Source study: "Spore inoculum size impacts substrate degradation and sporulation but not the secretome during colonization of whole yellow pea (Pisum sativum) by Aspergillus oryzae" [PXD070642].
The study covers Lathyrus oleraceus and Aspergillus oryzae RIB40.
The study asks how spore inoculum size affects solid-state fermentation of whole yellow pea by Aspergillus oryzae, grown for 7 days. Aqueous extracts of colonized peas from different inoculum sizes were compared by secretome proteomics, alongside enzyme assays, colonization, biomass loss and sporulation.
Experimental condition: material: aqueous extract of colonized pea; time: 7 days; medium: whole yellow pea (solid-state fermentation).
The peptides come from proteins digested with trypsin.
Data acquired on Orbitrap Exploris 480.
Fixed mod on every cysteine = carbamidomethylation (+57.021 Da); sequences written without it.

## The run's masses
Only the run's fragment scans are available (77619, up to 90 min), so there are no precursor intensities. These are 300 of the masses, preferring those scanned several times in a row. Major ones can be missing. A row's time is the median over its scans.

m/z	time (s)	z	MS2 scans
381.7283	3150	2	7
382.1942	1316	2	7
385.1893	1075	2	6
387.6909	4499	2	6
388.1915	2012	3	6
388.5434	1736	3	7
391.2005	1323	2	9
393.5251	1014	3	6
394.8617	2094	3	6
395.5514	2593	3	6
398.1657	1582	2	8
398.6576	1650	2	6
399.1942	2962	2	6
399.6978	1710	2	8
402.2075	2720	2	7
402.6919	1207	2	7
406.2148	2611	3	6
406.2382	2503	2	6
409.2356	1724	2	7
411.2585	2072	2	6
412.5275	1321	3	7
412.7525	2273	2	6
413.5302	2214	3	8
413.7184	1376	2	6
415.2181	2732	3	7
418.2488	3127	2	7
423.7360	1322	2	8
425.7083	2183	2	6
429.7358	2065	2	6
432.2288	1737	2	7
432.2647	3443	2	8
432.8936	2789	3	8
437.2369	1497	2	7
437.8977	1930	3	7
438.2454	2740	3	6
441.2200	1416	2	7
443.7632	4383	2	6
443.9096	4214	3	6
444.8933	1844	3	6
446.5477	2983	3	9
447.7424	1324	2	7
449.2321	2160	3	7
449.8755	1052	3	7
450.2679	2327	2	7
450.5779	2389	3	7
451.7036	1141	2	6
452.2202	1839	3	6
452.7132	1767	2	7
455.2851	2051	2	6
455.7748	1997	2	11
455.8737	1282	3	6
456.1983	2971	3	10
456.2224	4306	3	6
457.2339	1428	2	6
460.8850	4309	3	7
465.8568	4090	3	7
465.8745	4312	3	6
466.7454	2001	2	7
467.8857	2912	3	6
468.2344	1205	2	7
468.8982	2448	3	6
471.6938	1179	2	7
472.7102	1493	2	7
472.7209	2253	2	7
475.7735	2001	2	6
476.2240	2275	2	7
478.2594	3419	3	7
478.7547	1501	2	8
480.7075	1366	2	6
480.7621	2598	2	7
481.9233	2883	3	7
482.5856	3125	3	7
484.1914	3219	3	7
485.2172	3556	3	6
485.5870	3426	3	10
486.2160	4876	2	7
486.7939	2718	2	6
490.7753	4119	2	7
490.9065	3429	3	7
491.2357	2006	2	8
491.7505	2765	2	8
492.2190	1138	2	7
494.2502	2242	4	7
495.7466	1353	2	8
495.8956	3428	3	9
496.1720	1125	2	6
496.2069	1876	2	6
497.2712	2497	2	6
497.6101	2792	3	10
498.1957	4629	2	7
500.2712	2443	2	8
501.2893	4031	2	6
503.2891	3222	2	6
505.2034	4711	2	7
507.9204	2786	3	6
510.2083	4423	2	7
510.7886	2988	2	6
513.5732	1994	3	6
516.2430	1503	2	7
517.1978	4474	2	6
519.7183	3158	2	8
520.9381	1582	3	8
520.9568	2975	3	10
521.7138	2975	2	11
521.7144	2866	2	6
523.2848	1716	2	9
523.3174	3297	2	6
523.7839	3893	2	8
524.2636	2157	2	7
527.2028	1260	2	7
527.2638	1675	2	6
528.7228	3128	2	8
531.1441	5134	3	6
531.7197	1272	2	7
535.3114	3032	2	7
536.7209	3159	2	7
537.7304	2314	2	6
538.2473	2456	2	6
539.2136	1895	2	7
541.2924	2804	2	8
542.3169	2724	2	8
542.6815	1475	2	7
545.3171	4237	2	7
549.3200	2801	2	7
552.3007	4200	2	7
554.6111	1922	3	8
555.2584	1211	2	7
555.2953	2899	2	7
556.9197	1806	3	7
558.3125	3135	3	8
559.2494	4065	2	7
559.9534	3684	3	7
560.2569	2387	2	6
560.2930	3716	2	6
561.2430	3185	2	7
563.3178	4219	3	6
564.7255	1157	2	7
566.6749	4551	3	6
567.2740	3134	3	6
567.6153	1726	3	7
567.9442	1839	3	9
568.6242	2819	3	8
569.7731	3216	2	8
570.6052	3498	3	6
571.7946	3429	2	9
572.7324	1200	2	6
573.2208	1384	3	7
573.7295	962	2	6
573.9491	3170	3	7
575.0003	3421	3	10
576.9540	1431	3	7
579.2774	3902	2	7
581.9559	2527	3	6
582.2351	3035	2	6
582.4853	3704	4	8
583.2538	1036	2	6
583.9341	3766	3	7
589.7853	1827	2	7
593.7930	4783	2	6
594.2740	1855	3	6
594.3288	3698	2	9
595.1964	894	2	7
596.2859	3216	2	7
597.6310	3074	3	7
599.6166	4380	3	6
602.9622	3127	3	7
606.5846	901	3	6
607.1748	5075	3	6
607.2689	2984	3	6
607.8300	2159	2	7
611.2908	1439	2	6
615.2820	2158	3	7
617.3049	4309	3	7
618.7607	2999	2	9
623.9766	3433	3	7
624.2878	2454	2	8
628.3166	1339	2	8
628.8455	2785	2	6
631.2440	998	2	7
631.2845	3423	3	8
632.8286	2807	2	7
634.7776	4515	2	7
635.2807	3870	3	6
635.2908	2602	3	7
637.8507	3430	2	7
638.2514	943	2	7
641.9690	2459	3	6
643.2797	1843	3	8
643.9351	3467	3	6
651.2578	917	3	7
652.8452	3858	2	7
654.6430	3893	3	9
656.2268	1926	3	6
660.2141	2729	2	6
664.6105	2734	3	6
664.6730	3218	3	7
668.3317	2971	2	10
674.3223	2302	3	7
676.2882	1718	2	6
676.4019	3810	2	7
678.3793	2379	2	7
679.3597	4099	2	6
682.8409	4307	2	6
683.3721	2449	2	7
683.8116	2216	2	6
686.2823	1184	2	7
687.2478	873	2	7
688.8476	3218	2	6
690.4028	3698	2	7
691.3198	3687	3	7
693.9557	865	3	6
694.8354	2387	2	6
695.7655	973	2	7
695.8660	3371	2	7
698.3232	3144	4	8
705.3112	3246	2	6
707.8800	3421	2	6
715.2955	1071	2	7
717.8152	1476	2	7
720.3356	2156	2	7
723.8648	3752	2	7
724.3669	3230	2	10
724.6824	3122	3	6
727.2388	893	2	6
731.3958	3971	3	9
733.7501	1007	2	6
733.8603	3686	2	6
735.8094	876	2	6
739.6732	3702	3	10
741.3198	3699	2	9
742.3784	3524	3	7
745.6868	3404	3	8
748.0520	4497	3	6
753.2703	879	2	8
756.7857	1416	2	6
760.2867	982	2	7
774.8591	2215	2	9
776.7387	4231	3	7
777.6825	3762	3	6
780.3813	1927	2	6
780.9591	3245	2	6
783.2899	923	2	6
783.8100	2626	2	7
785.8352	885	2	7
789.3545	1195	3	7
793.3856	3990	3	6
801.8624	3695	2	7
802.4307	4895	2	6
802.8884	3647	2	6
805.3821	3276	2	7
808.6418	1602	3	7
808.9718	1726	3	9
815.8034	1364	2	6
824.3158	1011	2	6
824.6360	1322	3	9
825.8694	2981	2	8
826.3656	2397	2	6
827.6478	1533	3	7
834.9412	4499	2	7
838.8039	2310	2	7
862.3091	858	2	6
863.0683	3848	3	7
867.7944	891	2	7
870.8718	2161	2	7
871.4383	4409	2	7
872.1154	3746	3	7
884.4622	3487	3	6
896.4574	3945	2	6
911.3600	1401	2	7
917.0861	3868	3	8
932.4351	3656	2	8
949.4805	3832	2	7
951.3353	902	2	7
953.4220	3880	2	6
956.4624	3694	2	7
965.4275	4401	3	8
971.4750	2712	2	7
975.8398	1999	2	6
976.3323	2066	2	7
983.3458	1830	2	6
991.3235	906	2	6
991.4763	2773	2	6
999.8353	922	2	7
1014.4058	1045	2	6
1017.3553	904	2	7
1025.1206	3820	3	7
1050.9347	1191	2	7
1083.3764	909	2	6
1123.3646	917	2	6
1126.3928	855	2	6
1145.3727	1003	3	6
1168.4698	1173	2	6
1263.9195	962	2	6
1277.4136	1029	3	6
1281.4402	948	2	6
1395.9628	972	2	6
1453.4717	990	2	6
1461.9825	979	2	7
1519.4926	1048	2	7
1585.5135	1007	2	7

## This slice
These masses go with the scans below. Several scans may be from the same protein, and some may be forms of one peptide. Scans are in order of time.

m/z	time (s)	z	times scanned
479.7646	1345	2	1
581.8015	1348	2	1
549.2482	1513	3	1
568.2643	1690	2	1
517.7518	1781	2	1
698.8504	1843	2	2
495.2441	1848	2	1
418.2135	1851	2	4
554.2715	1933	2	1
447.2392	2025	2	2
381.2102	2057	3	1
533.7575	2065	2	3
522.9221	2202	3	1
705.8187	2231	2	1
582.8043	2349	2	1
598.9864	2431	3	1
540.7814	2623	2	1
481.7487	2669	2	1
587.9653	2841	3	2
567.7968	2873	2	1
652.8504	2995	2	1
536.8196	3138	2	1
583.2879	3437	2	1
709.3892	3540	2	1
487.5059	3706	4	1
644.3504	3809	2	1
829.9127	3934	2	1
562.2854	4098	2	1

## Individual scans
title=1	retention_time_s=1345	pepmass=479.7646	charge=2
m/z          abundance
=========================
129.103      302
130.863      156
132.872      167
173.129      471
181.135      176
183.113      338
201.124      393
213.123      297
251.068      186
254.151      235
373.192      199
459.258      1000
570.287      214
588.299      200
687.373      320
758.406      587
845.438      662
Interpretation: LSAVEPGSAK - 99%
From: Exo-1,4-beta-xylosidase xlnD (xlnD, Q2UR38)
Ion assignments: [(459.258, "y(5)"), (588.299, "y(6)"), (687.373, "y(7)"), (758.406, "y(8)"), (845.438, "y(9)"), (201.124, "b(2)"), (129.103, "y(1)-H2O"), (570.287, "y(6)-H2O"), (183.113, "b(2)-H2O"), (254.151, "b(3)-H2O"), (173.129, "a(2)")]

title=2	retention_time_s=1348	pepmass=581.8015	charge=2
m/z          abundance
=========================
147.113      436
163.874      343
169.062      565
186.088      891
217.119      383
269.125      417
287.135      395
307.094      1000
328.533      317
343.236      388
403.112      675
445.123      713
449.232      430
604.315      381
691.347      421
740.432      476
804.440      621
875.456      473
Interpretation: GQTALSNM[Oxidation]PVK via the M+1 peak - 99%
From: Aminopeptidase (AO090102000639, Q2U9W4)
Ion assignments: [(147.113, "y(1)"), (343.236, "y(3)"), (604.315, "y(5)"), (691.347, "y(6)"), (804.440, "y(7)"), (875.456, "y(8)"), (186.088, "b(2)"), (287.135, "b(3)"), (740.432, "y(7)-CH4SO"), (169.062, "b(2)-NH3"), (269.125, "b(3)-H2O")]

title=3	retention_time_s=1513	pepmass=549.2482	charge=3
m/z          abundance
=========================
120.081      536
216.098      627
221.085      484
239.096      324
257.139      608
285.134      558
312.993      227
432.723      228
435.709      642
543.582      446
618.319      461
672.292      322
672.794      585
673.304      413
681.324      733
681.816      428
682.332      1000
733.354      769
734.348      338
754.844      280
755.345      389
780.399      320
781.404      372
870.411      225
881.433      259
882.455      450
Interpretation: HFQESFHDQEVSR - 90%
From: Exo-1,4-beta-xylosidase xlnD (xlnD, Q2UR38)
Ion assignments: [(618.319, "y(5)"), (733.354, "y(6)"), (870.411, "y(7)"), (435.709, "y(7) 2+"), (754.844, "y(12) 2+"), (285.134, "b(2)"), (672.292, "y(11)-H2O 2+"), (672.794, "y(11)-NH3 2+"), (257.139, "a(2)"), (543.582, "p-NH3 3+"), (120.081, "imm F"), (755.345, "y(12) 2+ isotope")]

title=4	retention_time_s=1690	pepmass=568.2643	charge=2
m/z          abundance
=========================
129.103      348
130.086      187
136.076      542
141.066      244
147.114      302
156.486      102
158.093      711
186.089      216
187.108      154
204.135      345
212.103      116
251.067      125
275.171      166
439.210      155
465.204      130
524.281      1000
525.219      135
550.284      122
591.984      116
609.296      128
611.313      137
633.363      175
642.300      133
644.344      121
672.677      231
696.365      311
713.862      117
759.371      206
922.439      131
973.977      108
Interpretation: no peptide assigned

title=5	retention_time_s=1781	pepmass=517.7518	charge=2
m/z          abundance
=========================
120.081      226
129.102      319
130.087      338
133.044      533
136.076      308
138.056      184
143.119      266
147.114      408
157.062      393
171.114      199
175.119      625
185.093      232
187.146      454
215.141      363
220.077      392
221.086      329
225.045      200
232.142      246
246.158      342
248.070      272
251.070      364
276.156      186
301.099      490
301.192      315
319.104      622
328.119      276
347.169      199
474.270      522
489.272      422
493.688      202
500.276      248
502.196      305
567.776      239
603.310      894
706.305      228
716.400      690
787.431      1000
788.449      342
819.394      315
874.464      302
Interpretation: CSALEVEAR - 99%
From: DNA, SC005 (AO090005000768, Q2URM4)
Ion assignments: [(175.119, "y(1)"), (246.158, "y(2)"), (474.270, "y(4)"), (603.310, "y(5)"), (716.400, "y(6)"), (787.431, "y(7)"), (874.464, "y(8)"), (248.070, "b(2)"), (319.104, "b(3)"), (301.099, "b(3)-H2O"), (133.044, "a(1)"), (220.077, "a(2)")]

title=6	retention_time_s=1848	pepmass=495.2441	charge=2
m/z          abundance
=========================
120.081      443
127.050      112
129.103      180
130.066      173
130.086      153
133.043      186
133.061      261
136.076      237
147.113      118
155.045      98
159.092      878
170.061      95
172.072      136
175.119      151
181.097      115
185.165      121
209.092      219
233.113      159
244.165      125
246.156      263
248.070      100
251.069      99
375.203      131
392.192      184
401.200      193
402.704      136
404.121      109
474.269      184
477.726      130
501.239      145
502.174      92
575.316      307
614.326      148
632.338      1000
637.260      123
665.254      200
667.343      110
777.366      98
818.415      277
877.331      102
Interpretation: GNWGTVEAR - 99%
From: Aminopeptidase (AO090102000639, Q2U9W4)
Ion assignments: [(175.119, "y(1)"), (246.156, "y(2)"), (375.203, "y(3)"), (474.269, "y(4)"), (575.316, "y(5)"), (632.338, "y(6)"), (818.415, "y(7)"), (172.072, "b(2)"), (614.326, "y(6)-H2O"), (401.200, "y(7)-NH3 2+"), (155.045, "b(2)-NH3"), (159.092, "imm W")]

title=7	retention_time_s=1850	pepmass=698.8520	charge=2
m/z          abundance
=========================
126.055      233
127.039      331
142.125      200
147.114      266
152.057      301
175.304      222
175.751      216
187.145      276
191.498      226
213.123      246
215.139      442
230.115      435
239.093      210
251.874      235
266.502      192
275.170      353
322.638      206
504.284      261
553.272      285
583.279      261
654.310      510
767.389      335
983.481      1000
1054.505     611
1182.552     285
Interpretation: ITQASEITYDQK - 99%
From: Aminopeptidase (AO090102000639, Q2U9W4)
Ion assignments: [(147.114, "y(1)"), (275.170, "y(2)"), (553.272, "y(4)"), (654.310, "y(5)"), (767.389, "y(6)"), (983.481, "y(8)"), (1054.505, "y(9)"), (1182.552, "y(10)"), (215.139, "b(2)"), (583.279, "y(10)-NH3 2+"), (187.145, "a(2)"), (230.115, "internal-TQ")]

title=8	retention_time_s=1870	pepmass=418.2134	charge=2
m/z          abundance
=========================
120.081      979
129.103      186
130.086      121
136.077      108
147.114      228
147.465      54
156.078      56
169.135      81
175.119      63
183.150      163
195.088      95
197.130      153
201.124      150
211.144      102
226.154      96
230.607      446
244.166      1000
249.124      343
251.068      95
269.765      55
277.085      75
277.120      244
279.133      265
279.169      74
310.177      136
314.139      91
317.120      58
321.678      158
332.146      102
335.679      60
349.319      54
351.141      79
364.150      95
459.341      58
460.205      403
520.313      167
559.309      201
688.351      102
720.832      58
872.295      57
Interpretation: FESLDPK - 85%
From: DNA, SC005 (AO090005000768, Q2URM4)
Ion assignments: [(147.114, "y(1)"), (244.166, "y(2)"), (559.309, "y(5)"), (688.351, "y(6)"), (277.120, "b(2)"), (364.150, "b(3)"), (129.103, "y(1)-H2O"), (130.086, "y(1)-NH3"), (226.154, "y(2)-H2O"), (335.679, "y(6)-H2O 2+"), (249.124, "a(2)"), (201.124, "internal-SL"), (120.081, "imm F")]

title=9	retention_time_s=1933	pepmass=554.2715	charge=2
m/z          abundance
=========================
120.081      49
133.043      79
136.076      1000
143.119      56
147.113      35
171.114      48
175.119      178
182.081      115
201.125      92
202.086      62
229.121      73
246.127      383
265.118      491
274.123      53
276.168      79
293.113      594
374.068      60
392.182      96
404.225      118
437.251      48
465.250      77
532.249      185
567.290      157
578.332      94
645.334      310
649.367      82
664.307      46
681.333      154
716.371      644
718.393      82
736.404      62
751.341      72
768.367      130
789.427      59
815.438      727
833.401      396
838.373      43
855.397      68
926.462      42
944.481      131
Interpretation: YEVALNNER - 99%
From: Exo-1,4-beta-xylosidase xlnD (xlnD, Q2UR38)
Ion assignments: [(175.119, "y(1)"), (532.249, "y(4)"), (645.334, "y(5)"), (716.371, "y(6)"), (815.438, "y(7)"), (944.481, "y(8)"), (293.113, "b(2)"), (392.182, "b(3)"), (265.118, "a(2)"), (143.119, "internal-VA-CO"), (171.114, "internal-VA"), (136.076, "imm Y")]
Probably mixed in: VEVHIASASSNYQTR, 3+, precursor 554.61. Ions: y(2) 276.168, y(3) 404.225, y(4) 567.290, b(5) 578.332, b(6) 649.367, y(5) 681.333, b(7) 736.404, y(6) 768.367, y(7) 855.397

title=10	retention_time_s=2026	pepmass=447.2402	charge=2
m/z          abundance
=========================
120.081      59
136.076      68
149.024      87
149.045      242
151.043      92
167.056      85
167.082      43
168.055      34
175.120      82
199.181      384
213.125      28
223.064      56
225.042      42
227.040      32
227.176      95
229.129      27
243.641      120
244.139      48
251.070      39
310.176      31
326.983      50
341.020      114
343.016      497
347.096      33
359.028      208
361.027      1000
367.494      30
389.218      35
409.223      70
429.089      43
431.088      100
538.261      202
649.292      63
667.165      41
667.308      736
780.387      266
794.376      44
Interpretation: LLEEYAR - 98%
From: DNA, SC005 (AO090005000768, Q2URM4)
Ion assignments: [(175.120, "y(1)"), (409.223, "y(3)"), (538.261, "y(4)"), (667.308, "y(5)"), (780.387, "y(6)"), (227.176, "b(2)"), (229.129, "y(2)-NH3"), (649.292, "y(5)-H2O"), (199.181, "a(2)"), (136.076, "imm Y")]

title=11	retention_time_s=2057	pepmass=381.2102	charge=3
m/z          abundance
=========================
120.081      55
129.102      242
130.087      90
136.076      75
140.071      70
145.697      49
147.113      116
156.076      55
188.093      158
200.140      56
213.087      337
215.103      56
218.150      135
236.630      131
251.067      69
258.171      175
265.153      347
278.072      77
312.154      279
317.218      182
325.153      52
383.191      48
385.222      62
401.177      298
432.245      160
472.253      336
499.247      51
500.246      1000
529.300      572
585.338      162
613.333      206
Interpretation: DREVLPDVAK - 99%
From: Aminopeptidase (AO090102000639, Q2U9W4)
Ion assignments: [(147.113, "y(1)"), (218.150, "y(2)"), (317.218, "y(3)"), (432.245, "y(4)"), (529.300, "y(5)"), (265.153, "y(5) 2+"), (401.177, "b(3)"), (500.246, "b(4)"), (613.333, "b(5)"), (129.102, "y(1)-H2O"), (130.087, "y(1)-NH3"), (200.140, "y(2)-H2O"), (472.253, "a(4)"), (585.338, "a(5)"), (213.087, "internal-PD"), (215.103, "internal-DV"), (312.154, "internal-PDV"), (383.191, "internal-PDVA"), (385.222, "internal-REV")]

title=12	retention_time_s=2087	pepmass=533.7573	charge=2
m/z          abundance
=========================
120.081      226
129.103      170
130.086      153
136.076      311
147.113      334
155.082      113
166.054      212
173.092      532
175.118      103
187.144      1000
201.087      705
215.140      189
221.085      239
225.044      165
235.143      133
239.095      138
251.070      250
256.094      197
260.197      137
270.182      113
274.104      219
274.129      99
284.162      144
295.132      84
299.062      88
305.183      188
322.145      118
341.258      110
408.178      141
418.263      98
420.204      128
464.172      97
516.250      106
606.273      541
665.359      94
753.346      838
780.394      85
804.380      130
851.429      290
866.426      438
Interpretation: AEIFGEDGTK - 99%
From: Aminopeptidase (AO090102000639, Q2U9W4)
Ion assignments: [(147.113, "y(1)"), (305.183, "y(3)"), (420.204, "y(4)"), (606.273, "y(6)"), (753.346, "y(7)"), (866.426, "y(8)"), (201.087, "b(2)"), (129.103, "y(1)-H2O"), (130.086, "y(1)-NH3"), (295.132, "y(6)-NH3 2+"), (173.092, "a(2)"), (256.094, "internal-DGT-H2O"), (274.104, "internal-DGT"), (120.081, "imm F")]

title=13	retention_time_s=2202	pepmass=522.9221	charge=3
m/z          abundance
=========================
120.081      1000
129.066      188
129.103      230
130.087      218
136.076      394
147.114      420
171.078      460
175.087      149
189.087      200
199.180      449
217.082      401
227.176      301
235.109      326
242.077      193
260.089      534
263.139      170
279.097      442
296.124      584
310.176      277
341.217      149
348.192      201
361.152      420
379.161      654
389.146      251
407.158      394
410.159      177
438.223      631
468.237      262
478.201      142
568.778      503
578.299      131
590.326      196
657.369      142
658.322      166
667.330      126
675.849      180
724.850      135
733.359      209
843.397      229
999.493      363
Interpretation: TDTIHGVGQNSFYK - 99%
From: Aminopeptidase (AO090102000639, Q2U9W4)
Ion assignments: [(147.114, "y(1)"), (310.176, "y(2)"), (658.322, "y(5)"), (843.397, "y(7)"), (999.493, "y(9)"), (568.778, "y(10) 2+"), (675.849, "y(12) 2+"), (733.359, "y(13) 2+"), (217.082, "b(2)"), (129.103, "y(1)-H2O"), (130.087, "y(1)-NH3"), (667.330, "y(12)-NH3 2+"), (724.850, "y(13)-NH3 2+"), (189.087, "a(2)"), (120.081, "imm F"), (136.076, "imm Y")]

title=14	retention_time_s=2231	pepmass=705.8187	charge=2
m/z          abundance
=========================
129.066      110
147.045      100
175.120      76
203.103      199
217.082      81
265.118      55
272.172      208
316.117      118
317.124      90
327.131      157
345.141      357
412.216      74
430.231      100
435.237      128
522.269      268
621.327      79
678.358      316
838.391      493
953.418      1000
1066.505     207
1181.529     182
Interpretation: AGTDIDCGVSYPR - 99%
From: Exo-1,4-beta-xylosidase xlnD (xlnD, Q2UR38)
Ion assignments: [(175.120, "y(1)"), (272.172, "y(2)"), (435.237, "y(3)"), (522.269, "y(4)"), (678.358, "y(6)"), (838.391, "y(7)"), (953.418, "y(8)"), (1066.505, "y(9)"), (1181.529, "y(10)"), (129.066, "b(2)"), (345.141, "b(4)"), (327.131, "b(4)-H2O"), (217.082, "internal-TD")]

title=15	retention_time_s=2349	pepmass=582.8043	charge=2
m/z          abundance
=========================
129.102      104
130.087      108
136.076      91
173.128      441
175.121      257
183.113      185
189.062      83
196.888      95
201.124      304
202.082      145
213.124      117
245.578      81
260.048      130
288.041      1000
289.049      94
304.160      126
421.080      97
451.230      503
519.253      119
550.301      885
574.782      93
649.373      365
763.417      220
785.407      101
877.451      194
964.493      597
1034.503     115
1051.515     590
Interpretation: LSSNNVVFER - 99%
From: Aminopeptidase (AO090102000639, Q2U9W4)
Ion assignments: [(175.121, "y(1)"), (304.160, "y(2)"), (451.230, "y(3)"), (550.301, "y(4)"), (649.373, "y(5)"), (763.417, "y(6)"), (877.451, "y(7)"), (964.493, "y(8)"), (1051.515, "y(9)"), (201.124, "b(2)"), (1034.503, "y(9)-NH3"), (183.113, "b(2)-H2O"), (173.128, "a(2)"), (202.082, "internal-SN")]

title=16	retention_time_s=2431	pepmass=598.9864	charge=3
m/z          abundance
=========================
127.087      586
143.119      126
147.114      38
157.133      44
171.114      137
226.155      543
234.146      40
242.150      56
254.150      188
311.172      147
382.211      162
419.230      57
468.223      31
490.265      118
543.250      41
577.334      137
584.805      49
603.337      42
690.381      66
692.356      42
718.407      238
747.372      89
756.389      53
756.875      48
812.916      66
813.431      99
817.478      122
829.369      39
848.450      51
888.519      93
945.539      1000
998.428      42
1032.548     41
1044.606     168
Interpretation: VAIQDVHN[Deamidated]GAVSLAANSK - 80%
From: Aminopeptidase (AO090102000639, Q2U9W4), if the peptide is right
Ion assignments: [(147.114, "y(1)"), (234.146, "y(2)"), (419.230, "y(4)"), (490.265, "y(5)"), (603.337, "y(6)"), (690.381, "y(7)"), (1032.548, "y(11)"), (692.356, "y(14) 2+"), (756.389, "y(15) 2+"), (812.916, "y(16) 2+"), (848.450, "y(17) 2+"), (171.114, "b(2)"), (382.211, "b(7) 2+"), (747.372, "y(15)-H2O 2+"), (143.119, "a(2)")]

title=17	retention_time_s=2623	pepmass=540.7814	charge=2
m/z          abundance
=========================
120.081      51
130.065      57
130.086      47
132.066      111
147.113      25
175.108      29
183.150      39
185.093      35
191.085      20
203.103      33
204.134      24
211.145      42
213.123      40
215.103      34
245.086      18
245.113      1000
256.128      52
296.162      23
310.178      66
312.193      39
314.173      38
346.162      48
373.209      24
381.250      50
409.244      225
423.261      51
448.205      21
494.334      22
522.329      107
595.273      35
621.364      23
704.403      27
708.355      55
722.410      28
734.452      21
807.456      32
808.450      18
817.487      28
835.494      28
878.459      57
Interpretation: TTAVLFDEGK - 99%
From: Aminopeptidase (AO090102000639, Q2U9W4)
Ion assignments: [(147.113, "y(1)"), (204.134, "y(2)"), (448.205, "y(4)"), (595.273, "y(5)"), (708.355, "y(6)"), (878.459, "y(8)"), (203.103, "b(2)"), (373.209, "b(4)"), (130.086, "y(1)-NH3"), (185.093, "b(2)-H2O"), (256.128, "b(3)-H2O"), (175.108, "a(2)"), (120.081, "imm F")]

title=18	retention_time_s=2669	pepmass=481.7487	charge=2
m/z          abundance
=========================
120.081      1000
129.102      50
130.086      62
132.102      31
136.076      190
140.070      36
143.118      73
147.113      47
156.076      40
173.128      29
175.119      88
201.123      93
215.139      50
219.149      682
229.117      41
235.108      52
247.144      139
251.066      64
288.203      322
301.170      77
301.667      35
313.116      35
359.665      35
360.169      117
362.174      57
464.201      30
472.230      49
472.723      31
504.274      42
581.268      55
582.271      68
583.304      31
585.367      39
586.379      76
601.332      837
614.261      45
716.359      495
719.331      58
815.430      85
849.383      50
Interpretation: FVDPTDLR - 99%
From: DNA, SC026 (AO090026000040, Q2UFX5)
Ion assignments: [(175.119, "y(1)"), (288.203, "y(2)"), (504.274, "y(4)"), (601.332, "y(5)"), (301.170, "y(5) 2+"), (716.359, "y(6)"), (815.430, "y(7)"), (247.144, "b(2)"), (362.174, "b(3)"), (219.149, "a(2)"), (201.123, "internal-DL-CO"), (229.117, "internal-DL"), (120.081, "imm F")]

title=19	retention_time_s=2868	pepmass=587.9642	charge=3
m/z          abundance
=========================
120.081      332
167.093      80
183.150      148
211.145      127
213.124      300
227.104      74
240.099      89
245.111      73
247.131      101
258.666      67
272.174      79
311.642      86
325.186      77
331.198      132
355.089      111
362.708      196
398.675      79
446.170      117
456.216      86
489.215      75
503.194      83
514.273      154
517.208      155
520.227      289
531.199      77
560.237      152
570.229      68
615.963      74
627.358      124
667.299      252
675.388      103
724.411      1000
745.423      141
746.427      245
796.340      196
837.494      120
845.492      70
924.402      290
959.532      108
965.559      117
Interpretation: SWQLDASQFALQNPR via the M+1 peak - 35%
Ion assignments: [(272.174, "y(2)"), (514.273, "y(4)"), (627.358, "y(5)"), (120.081, "imm F")]

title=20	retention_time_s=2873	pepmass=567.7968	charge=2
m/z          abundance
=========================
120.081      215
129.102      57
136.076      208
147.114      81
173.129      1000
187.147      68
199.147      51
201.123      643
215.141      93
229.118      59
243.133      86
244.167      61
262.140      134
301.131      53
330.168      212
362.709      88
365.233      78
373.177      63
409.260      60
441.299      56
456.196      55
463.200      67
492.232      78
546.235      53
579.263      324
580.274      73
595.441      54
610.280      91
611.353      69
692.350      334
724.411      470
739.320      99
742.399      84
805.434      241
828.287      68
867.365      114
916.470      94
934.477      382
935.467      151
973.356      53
Interpretation: SLELLSTEDK - 99%
From: Aminopeptidase (AO090102000639, Q2U9W4)
Ion assignments: [(147.114, "y(1)"), (262.140, "y(2)"), (492.232, "y(4)"), (579.263, "y(5)"), (692.350, "y(6)"), (805.434, "y(7)"), (934.477, "y(8)"), (201.123, "b(2)"), (330.168, "b(3)"), (129.102, "y(1)-H2O"), (373.177, "y(3)-H2O"), (916.470, "y(8)-H2O"), (173.129, "a(2)"), (215.141, "internal-LE-CO"), (243.133, "internal-LE")]

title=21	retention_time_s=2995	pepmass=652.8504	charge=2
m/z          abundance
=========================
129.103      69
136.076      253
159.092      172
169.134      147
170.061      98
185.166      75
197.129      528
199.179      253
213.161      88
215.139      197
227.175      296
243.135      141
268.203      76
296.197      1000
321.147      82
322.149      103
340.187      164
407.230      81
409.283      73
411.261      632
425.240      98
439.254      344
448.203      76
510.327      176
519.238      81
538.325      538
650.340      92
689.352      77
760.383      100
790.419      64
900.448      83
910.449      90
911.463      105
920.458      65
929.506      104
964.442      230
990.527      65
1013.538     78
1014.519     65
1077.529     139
Interpretation: LLIGM[Oxidation]AGLAGDEK via the M+1 peak - 99%
From: Aminopeptidase (AO090102000639, Q2U9W4)
Ion assignments: [(448.203, "y(4)"), (519.238, "y(5)"), (689.352, "y(7)"), (760.383, "y(8)"), (964.442, "y(10)"), (1077.529, "y(11)"), (227.175, "b(2)"), (129.103, "y(1)-H2O"), (199.179, "a(2)")]

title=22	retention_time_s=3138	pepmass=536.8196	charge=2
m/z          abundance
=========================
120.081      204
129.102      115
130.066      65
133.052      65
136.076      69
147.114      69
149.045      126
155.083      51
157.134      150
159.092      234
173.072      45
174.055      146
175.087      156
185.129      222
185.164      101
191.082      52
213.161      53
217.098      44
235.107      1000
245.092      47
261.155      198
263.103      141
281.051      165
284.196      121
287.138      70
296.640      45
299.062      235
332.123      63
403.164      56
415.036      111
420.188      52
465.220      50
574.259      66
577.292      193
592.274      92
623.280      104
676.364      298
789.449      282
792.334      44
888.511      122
Interpretation: ALVIVSDSIR - 80%
From: Aminopeptidase (AO090102000639, Q2U9W4), if the peptide is right
Ion assignments: [(577.292, "y(5)"), (676.364, "y(6)"), (789.449, "y(7)"), (888.511, "y(8)"), (185.129, "b(2)"), (284.196, "b(3)"), (157.134, "a(2)")]

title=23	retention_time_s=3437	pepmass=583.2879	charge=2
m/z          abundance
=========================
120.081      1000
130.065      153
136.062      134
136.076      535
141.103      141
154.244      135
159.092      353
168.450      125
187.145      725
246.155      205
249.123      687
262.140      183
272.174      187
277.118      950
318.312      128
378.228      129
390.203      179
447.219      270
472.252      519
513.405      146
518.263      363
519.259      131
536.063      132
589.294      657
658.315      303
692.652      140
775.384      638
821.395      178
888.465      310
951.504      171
Interpretation: FELWAAGQDK via the M+1 peak - 99%
From: Aminopeptidase (AO090102000639, Q2U9W4)
Ion assignments: [(262.140, "y(2)"), (447.219, "y(4)"), (518.263, "y(5)"), (589.294, "y(6)"), (888.465, "y(8)"), (277.118, "b(2)"), (390.203, "b(3)"), (775.384, "b(7)"), (249.123, "a(2)"), (120.081, "imm F"), (159.092, "imm W")]

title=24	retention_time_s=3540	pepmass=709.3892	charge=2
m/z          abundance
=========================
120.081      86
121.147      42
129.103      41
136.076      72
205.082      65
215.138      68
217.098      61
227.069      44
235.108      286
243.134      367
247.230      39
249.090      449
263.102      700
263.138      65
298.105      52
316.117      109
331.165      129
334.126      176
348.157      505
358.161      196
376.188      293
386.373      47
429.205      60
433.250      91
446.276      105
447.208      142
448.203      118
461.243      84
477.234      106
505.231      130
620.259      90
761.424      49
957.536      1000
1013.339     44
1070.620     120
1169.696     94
Interpretation: TM[Oxidation]VIPVTVDSLAR - 90%
From: Exo-1,4-beta-xylosidase xlnD (xlnD, Q2UR38)
Ion assignments: [(446.276, "y(4)"), (761.424, "y(7)"), (957.536, "y(9)"), (1070.620, "y(10)"), (1169.696, "y(11)"), (249.090, "b(2)"), (348.157, "b(3)"), (461.243, "b(4)"), (433.250, "a(4)")]

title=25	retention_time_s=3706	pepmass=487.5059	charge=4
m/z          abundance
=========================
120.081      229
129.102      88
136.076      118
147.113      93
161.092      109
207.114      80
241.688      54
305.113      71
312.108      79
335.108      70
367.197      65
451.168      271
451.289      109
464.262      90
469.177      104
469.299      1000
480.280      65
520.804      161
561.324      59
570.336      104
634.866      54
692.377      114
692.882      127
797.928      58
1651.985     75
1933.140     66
Interpretation: TSFN[Deamidated]IDEVLGRPHLGYK - 55%; else TSFNIDEVLGRPHLGYK via the M+1 peak - 35%
From: Exo-1,4-beta-xylosidase xlnD (xlnD, Q2UR38)
Ion assignments, taking the likeliest candidate: [(147.113, "y(1)"), (367.197, "y(3)"), (480.280, "y(4)"), (464.262, "y(8) 2+"), (520.804, "y(9) 2+"), (570.336, "y(10) 2+"), (634.866, "y(11) 2+"), (692.377, "y(12) 2+"), (129.102, "y(1)-H2O"), (797.928, "y(14)-NH3 2+"), (161.092, "a(2)"), (120.081, "imm F"), (136.076, "imm Y"), (692.882, "y(12) 2+ isotope")]

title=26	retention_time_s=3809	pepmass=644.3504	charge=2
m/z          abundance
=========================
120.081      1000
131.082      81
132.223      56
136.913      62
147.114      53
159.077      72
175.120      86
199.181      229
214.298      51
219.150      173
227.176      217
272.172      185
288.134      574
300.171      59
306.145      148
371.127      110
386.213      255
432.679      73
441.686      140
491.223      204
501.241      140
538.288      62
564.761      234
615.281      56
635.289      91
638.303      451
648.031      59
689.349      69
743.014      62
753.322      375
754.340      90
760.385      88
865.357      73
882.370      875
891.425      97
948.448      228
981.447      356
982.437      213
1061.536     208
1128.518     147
Interpretation: LLIGMAGLAGDEK - 95%
From: Aminopeptidase (AO090102000639, Q2U9W4)
Ion assignments: [(147.114, "y(1)"), (689.349, "y(7)"), (760.385, "y(8)"), (891.425, "y(9)"), (948.448, "y(10)"), (1061.536, "y(11)"), (227.176, "b(2)"), (199.181, "a(2)")]

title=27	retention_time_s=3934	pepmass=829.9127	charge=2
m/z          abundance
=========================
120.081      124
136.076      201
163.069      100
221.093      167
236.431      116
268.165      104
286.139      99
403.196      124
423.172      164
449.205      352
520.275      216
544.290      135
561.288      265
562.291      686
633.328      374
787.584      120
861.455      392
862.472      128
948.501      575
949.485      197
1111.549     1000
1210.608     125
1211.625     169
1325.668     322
Interpretation: YGLDVYSPNINTFR - 90%
From: Exo-1,4-beta-xylosidase xlnD (xlnD, Q2UR38)
Ion assignments: [(861.455, "y(7)"), (948.501, "y(8)"), (1111.549, "y(9)"), (1210.608, "y(10)"), (1325.668, "y(11)"), (221.093, "b(2)"), (449.205, "b(4)"), (633.328, "y(5)-NH3"), (286.139, "internal-GLD"), (120.081, "imm F"), (136.076, "imm Y")]

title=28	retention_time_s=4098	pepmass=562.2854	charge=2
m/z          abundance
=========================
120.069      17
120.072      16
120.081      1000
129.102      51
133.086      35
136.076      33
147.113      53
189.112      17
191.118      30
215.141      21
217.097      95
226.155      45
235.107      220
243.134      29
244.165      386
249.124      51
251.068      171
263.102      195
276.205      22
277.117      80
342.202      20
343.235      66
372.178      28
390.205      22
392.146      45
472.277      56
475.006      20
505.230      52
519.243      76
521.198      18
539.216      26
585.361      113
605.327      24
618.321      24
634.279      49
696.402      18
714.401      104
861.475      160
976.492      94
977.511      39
Interpretation: FDFEIEVPK - 99%
From: Aminopeptidase (AO090102000639, Q2U9W4)
Ion assignments: [(147.113, "y(1)"), (244.165, "y(2)"), (343.235, "y(3)"), (472.277, "y(4)"), (585.361, "y(5)"), (714.401, "y(6)"), (861.475, "y(7)"), (976.492, "y(8)"), (263.102, "b(2)"), (539.216, "b(4)"), (129.102, "y(1)-H2O"), (226.155, "y(2)-H2O"), (696.402, "y(6)-H2O"), (521.198, "b(4)-H2O"), (634.279, "b(5)-H2O"), (235.107, "a(2)"), (215.141, "internal-EI-CO"), (243.134, "internal-EI"), (249.124, "internal-FE-CO"), (277.117, "internal-FE"), (342.202, "internal-IEV"), (372.178, "internal-EIE"), (390.205, "internal-FEI"), (392.146, "internal-DFE"), (505.230, "internal-DFEI"), (519.243, "internal-FEIE"), (120.081, "imm F")]

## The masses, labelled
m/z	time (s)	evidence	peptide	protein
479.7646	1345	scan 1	LSAVEPGSAK	xlnD
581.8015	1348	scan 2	GQTALSNM[Oxidation]PVK via the M+1 peak	Aminopeptidase (Q2U9W4)
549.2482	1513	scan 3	HFQESFHDQEVSR	xlnD
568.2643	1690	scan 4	unlabelled	-
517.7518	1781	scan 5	CSALEVEAR	DNA, SC005 (Q2URM4)
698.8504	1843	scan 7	ITQASEITYDQK	Aminopeptidase (Q2U9W4)
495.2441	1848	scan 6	GNWGTVEAR	Aminopeptidase (Q2U9W4)
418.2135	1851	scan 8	FESLDPK	DNA, SC005 (Q2URM4)
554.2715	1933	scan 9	YEVALNNER	xlnD
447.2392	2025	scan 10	LLEEYAR	DNA, SC005 (Q2URM4)
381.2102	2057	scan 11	DREVLPDVAK	Aminopeptidase (Q2U9W4)
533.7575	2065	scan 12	AEIFGEDGTK	Aminopeptidase (Q2U9W4)
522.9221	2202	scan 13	TDTIHGVGQNSFYK	Aminopeptidase (Q2U9W4)
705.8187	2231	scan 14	AGTDIDCGVSYPR	xlnD
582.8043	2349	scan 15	LSSNNVVFER	Aminopeptidase (Q2U9W4)
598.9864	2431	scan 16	VAIQDVHN[Deamidated]GAVSLAANSK (uncertain)	Aminopeptidase (Q2U9W4), if the peptide is right
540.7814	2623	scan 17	TTAVLFDEGK	Aminopeptidase (Q2U9W4)
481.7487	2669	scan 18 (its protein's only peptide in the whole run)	FVDPTDLR	DNA, SC026 (Q2UFX5) (rests on one peptide)
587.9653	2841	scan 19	SWQLDASQFALQNPR via the M+1 peak (only a guess)	-
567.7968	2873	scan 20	SLELLSTEDK	Aminopeptidase (Q2U9W4)
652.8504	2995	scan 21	LLIGM[Oxidation]AGLAGDEK via the M+1 peak	Aminopeptidase (Q2U9W4)
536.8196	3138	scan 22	ALVIVSDSIR (uncertain)	Aminopeptidase (Q2U9W4), if the peptide is right
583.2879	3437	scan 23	FELWAAGQDK via the M+1 peak	Aminopeptidase (Q2U9W4)
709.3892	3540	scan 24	TM[Oxidation]VIPVTVDSLAR	xlnD
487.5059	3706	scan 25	TSFN[Deamidated]IDEVLGRPHLGYK (uncertain)	xlnD
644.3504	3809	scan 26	LLIGMAGLAGDEK	Aminopeptidase (Q2U9W4)
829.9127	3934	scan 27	YGLDVYSPNINTFR	xlnD
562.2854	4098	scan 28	FDFEIEVPK	Aminopeptidase (Q2U9W4)

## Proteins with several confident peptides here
- Scans 1, 3, 9, 14, 24, 25 and 27: 7 peptides of Exo-1,4-beta-xylosidase xlnD (xlnD, Q2UR38). These scans cover residues 166-179, 337-362, 660-676, 726-748 and 762-770 of its 798 residues.
- Scans 2, 6, 7, 11, 12, 13, 15, 17, 20, 21, 23, 26 and 28: 12 peptides of Aminopeptidase (AO090102000639, Q2U9W4). These scans cover residues 5-14, 62-83, 167-186, 299-308, 532-545, 569-578, 672-684, 693-702 and 798-816 of its 881 residues. Scans 16 and 22 may belong here too.
- Scans 5, 8 and 10: 3 peptides of DNA, SC005 (AO090005000768, Q2URM4). These scans cover residues 91-97, 107-115 and 131-137 of its 307 residues.